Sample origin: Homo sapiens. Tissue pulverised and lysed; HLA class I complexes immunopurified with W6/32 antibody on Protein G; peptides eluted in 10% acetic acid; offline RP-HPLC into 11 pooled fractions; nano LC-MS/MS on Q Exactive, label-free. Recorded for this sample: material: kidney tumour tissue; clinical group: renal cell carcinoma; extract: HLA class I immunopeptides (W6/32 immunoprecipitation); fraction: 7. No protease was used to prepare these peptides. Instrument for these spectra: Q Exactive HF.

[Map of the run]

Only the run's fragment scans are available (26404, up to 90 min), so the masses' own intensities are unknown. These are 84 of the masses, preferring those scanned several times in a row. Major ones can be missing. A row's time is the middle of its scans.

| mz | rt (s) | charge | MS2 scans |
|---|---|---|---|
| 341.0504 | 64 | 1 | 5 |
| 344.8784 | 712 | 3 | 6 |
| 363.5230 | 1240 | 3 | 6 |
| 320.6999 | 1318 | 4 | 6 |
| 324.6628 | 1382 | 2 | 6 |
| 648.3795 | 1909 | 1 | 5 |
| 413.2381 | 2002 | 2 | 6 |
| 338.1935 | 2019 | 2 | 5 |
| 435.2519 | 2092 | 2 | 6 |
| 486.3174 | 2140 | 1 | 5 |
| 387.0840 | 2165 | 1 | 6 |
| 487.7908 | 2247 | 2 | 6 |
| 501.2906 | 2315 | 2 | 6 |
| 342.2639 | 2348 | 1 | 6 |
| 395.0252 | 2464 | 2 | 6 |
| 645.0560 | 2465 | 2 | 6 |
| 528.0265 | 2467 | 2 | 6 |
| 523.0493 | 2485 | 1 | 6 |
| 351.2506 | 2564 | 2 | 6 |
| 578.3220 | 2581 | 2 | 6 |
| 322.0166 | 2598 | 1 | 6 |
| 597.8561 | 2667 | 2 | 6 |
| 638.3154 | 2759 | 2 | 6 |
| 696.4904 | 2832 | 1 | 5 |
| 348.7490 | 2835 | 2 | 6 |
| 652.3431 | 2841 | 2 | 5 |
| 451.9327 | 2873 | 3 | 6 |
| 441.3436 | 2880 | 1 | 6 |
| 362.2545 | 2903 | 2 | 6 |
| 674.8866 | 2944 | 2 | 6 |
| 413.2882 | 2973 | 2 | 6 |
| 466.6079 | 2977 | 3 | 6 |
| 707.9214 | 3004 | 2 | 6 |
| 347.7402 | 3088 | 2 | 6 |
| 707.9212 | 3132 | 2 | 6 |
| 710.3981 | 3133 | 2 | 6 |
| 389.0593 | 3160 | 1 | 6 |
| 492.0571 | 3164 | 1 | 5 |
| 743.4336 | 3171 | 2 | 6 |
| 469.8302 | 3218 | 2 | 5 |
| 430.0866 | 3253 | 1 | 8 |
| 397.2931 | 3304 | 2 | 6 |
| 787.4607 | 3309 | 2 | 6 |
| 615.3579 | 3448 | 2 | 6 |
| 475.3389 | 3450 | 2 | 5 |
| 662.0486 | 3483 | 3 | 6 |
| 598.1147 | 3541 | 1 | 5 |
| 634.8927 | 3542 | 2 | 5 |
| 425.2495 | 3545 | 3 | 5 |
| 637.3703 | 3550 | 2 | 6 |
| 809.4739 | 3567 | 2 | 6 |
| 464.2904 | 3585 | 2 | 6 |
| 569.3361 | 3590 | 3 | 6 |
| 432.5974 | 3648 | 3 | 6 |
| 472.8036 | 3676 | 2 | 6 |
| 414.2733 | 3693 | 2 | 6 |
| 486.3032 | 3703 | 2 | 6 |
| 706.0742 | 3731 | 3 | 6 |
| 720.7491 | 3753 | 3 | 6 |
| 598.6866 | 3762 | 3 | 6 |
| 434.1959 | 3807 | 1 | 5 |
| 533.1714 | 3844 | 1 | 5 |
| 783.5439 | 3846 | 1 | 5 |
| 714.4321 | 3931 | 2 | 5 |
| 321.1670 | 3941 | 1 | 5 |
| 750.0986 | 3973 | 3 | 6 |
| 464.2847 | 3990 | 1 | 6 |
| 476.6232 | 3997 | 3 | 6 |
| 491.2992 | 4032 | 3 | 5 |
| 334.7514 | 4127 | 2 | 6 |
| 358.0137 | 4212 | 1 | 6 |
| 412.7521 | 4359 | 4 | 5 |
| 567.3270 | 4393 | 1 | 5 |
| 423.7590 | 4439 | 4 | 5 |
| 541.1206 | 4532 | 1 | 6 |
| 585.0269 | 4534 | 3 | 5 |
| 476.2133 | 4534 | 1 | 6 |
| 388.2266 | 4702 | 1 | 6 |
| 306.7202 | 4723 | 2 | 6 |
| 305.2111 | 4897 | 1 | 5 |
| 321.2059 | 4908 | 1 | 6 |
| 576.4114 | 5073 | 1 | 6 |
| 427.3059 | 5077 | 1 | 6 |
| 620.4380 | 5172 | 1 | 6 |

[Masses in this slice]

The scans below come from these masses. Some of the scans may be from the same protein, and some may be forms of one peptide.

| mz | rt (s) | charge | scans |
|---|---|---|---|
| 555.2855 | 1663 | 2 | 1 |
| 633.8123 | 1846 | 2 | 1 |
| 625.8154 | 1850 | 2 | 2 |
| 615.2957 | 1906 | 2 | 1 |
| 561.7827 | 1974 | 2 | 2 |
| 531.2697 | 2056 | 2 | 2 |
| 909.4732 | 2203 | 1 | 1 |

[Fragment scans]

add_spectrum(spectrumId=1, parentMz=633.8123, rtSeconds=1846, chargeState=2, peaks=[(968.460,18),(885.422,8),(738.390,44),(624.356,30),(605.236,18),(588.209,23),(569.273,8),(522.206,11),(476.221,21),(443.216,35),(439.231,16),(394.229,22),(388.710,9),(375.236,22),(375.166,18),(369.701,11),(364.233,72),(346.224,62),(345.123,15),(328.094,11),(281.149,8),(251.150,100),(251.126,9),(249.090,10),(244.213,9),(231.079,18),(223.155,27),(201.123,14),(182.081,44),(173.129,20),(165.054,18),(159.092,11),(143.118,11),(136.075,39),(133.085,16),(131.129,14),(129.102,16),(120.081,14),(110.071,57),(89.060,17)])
Annotated peaks: 182.081 [y1], 281.149 [y2], 251.150 [b2], 364.233 [b3], 738.390 [b6], 369.701 [b6²⁺], 885.422 [b7], 443.216 [b7²⁺], 346.224 [b3-H2O], 968.460 [b8-H2O], 223.155 [a2], 173.129 [internal TV-CO], 201.123 [internal TV], 231.079 [internal M(+15.99)T-H2O], 249.090 [internal M(+15.99)T], 375.166 [internal PYN], 110.071 [Imm-H], 136.075 [Imm-Y]
Top hit: HLLPYNM(+15.99)TVY
Confidence: firm
Competing matches: none found

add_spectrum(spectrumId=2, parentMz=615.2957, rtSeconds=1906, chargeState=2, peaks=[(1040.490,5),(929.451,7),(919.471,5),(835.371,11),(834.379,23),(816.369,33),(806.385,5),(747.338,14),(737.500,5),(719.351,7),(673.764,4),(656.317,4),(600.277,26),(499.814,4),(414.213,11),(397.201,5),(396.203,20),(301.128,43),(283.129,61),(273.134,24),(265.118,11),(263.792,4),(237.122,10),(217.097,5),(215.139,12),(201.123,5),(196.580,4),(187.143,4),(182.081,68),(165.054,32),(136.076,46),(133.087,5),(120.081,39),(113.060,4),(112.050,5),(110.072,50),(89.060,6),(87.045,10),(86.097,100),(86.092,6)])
Annotated peaks: 182.081 [y1], 283.129 [y2], 816.369 [y7], 301.128 [b2], 414.213 [b3], 600.277 [b5], 747.338 [b6], 834.379 [b7], 265.118 [y2-H2O], 396.203 [b3-H2O], 273.134 [a2], 719.351 [a6], 806.385 [a7], 187.143 [internal IT-CO], 201.123 [internal SI], 215.139 [internal IT], 86.097 [Imm-L/I], 110.072 [Imm-H], 120.081 [Imm-F], 136.076 [Imm-Y]
Top hit: HYLGEFSITY
Confidence: firm
Competing matches: none found

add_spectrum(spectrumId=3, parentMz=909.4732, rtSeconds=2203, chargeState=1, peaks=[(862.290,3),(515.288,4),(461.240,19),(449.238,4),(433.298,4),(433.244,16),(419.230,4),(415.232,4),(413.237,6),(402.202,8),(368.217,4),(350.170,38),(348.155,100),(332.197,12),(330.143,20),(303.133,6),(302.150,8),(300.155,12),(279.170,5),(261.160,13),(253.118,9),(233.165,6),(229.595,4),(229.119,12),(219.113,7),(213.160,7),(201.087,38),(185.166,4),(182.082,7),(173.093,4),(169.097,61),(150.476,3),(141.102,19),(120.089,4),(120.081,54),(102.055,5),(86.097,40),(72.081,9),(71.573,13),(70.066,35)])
Annotated peaks: 182.082 [y1], 253.118 [y2], 350.170 [y3], 449.238 [y4], 201.087 [b2], 348.155 [b3], 461.240 [b4], 102.055 [a1], 173.093 [a2], 433.244 [a4], 141.102 [internal PA-CO], 169.097 [internal PA], 185.166 [internal LV-CO], 213.160 [internal LV], 219.113 [internal AF], 233.165 [internal FL-CO], 261.160 [internal FL], 332.197 [internal AFL], 70.066 [Imm-P], 72.081 [Imm-V], 86.097 [Imm-L/I], 120.081 [Imm-F]
Top hit: EAFLVPAY
Confidence: good
Competing matches: none found

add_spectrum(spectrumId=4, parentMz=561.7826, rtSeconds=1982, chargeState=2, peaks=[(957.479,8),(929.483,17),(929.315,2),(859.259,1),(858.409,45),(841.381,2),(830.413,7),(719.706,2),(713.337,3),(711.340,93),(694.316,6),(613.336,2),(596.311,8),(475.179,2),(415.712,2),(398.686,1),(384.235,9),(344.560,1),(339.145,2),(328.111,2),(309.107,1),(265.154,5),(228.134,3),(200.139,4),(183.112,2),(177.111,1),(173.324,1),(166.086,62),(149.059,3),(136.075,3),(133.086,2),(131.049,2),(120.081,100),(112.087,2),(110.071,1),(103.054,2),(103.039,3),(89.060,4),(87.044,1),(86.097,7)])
Annotated peaks: 166.086 [y1], 265.154 [y2], 228.134 [b2], 384.235 [b3], 596.311 [b5], 711.340 [b6], 858.409 [b7], 957.479 [b8], 694.316 [b6-NH3], 841.381 [b7-NH3], 200.139 [a2], 830.413 [a7], 929.483 [a8], 328.111 [internal PDD], 475.179 [internal PDDF], 86.097 [Imm-L/I], 112.087 [Imm-R-NH3], 120.081 [Imm-F]
Top hit: NLRPDDFVF
Confidence: firm
Competing matches: none found

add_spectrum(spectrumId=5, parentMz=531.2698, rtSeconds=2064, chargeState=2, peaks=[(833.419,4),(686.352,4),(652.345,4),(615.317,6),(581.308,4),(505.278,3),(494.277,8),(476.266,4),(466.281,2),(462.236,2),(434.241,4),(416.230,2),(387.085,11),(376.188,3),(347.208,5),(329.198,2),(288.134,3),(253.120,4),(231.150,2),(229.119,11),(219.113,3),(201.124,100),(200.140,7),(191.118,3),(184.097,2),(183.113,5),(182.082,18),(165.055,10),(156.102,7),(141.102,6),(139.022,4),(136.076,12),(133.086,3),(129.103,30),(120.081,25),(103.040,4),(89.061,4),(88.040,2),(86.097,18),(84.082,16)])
Annotated peaks: 182.082 [y1], 253.120 [y2], 615.317 [y5], 686.352 [y6], 833.419 [y7], 229.119 [b2], 376.188 [b3], 88.040 [a1], 201.124 [a2], 191.118 [internal FA-CO], 200.140 [internal AK], 219.113 [internal FA], 347.208 [internal FAK], 434.241 [internal AKFS], 494.277 [internal FAKF], 84.082 [Imm-K-NH3], 86.097 [Imm-L/I], 120.081 [Imm-F], 136.076 [Imm-Y]
Top hit: DIFAKFSAY
Confidence: good
Competing matches: none found

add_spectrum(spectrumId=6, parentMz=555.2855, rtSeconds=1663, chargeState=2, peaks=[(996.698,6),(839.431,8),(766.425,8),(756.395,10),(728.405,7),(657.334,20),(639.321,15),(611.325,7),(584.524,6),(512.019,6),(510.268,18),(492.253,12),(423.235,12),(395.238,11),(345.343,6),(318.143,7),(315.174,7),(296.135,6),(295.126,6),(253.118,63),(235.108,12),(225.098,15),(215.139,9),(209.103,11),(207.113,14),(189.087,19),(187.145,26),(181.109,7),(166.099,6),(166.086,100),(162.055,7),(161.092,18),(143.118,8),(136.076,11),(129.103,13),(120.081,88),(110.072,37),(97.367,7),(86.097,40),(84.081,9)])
Annotated peaks: 166.086 [y1], 253.118 [y2], 215.139 [b2], 423.235 [b4], 510.268 [b5], 657.334 [b6], 235.108 [y2-H2O], 492.253 [b5-H2O], 639.321 [b6-H2O], 187.145 [a2], 395.238 [a4], 161.092 [internal TS-CO], 181.109 [internal AH-CO], 189.087 [internal TS], 209.103 [internal AH], 225.098 [internal HS], 296.135 [internal AHS], 86.097 [Imm-L/I], 110.072 [Imm-H], 120.081 [Imm-F]
Top hit: TLAHSFVTSF
Confidence: firm
Competing matches: none found

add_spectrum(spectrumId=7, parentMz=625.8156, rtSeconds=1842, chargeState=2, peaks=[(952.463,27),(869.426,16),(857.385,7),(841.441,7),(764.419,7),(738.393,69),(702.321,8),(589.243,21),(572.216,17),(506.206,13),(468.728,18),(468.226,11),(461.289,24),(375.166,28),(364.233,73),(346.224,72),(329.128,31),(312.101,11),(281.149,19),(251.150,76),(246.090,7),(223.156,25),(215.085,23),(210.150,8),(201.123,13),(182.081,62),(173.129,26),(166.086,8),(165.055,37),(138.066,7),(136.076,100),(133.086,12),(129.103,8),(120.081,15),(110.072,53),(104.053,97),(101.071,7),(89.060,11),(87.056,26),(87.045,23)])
Relative to scan 1, this peptide measures about 15.99 Da lighter. Recurring here: scan 1's b2, b3, b6, y1 and y2. Moved by the same mass: scan 1's b7 to 869.426.
Annotated peaks: 182.081 [y1], 281.149 [y2], 251.150 [b2], 364.233 [b3], 461.289 [b4], 738.393 [b6], 869.426 [b7], 346.224 [b3-H2O], 952.463 [b8-H2O], 223.156 [a2], 841.441 [a7], 173.129 [internal TV-CO], 201.123 [internal TV], 246.090 [internal NM], 375.166 [internal PYN], 506.206 [internal PYNM], 87.056 [Imm-N], 104.053 [Imm-M], 110.072 [Imm-H], 136.076 [Imm-Y]
Top hit: HLLPYNMTVY
Confidence: firm
Competing matches: none found

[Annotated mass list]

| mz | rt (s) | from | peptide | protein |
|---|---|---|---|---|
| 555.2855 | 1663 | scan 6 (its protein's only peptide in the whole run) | TLAHSFVTSF | NAPRT (rests on one peptide) |
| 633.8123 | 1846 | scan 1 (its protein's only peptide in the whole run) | HLLPYNM(+15.99)TVY | TRIP12 (rests on one peptide) |
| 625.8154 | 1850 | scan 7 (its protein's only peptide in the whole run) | HLLPYNMTVY | TRIP12 (rests on one peptide) |
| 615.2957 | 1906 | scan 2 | HYLGEFSITY | RPS15 |
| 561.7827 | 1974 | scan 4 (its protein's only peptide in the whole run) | NLRPDDFVF | LAMA5 (rests on one peptide) |
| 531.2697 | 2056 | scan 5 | DIFAKFSAY | CLIC4 (or a close relative) |
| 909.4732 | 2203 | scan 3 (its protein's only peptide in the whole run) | EAFLVPAY | PSENEN (rests on one peptide) |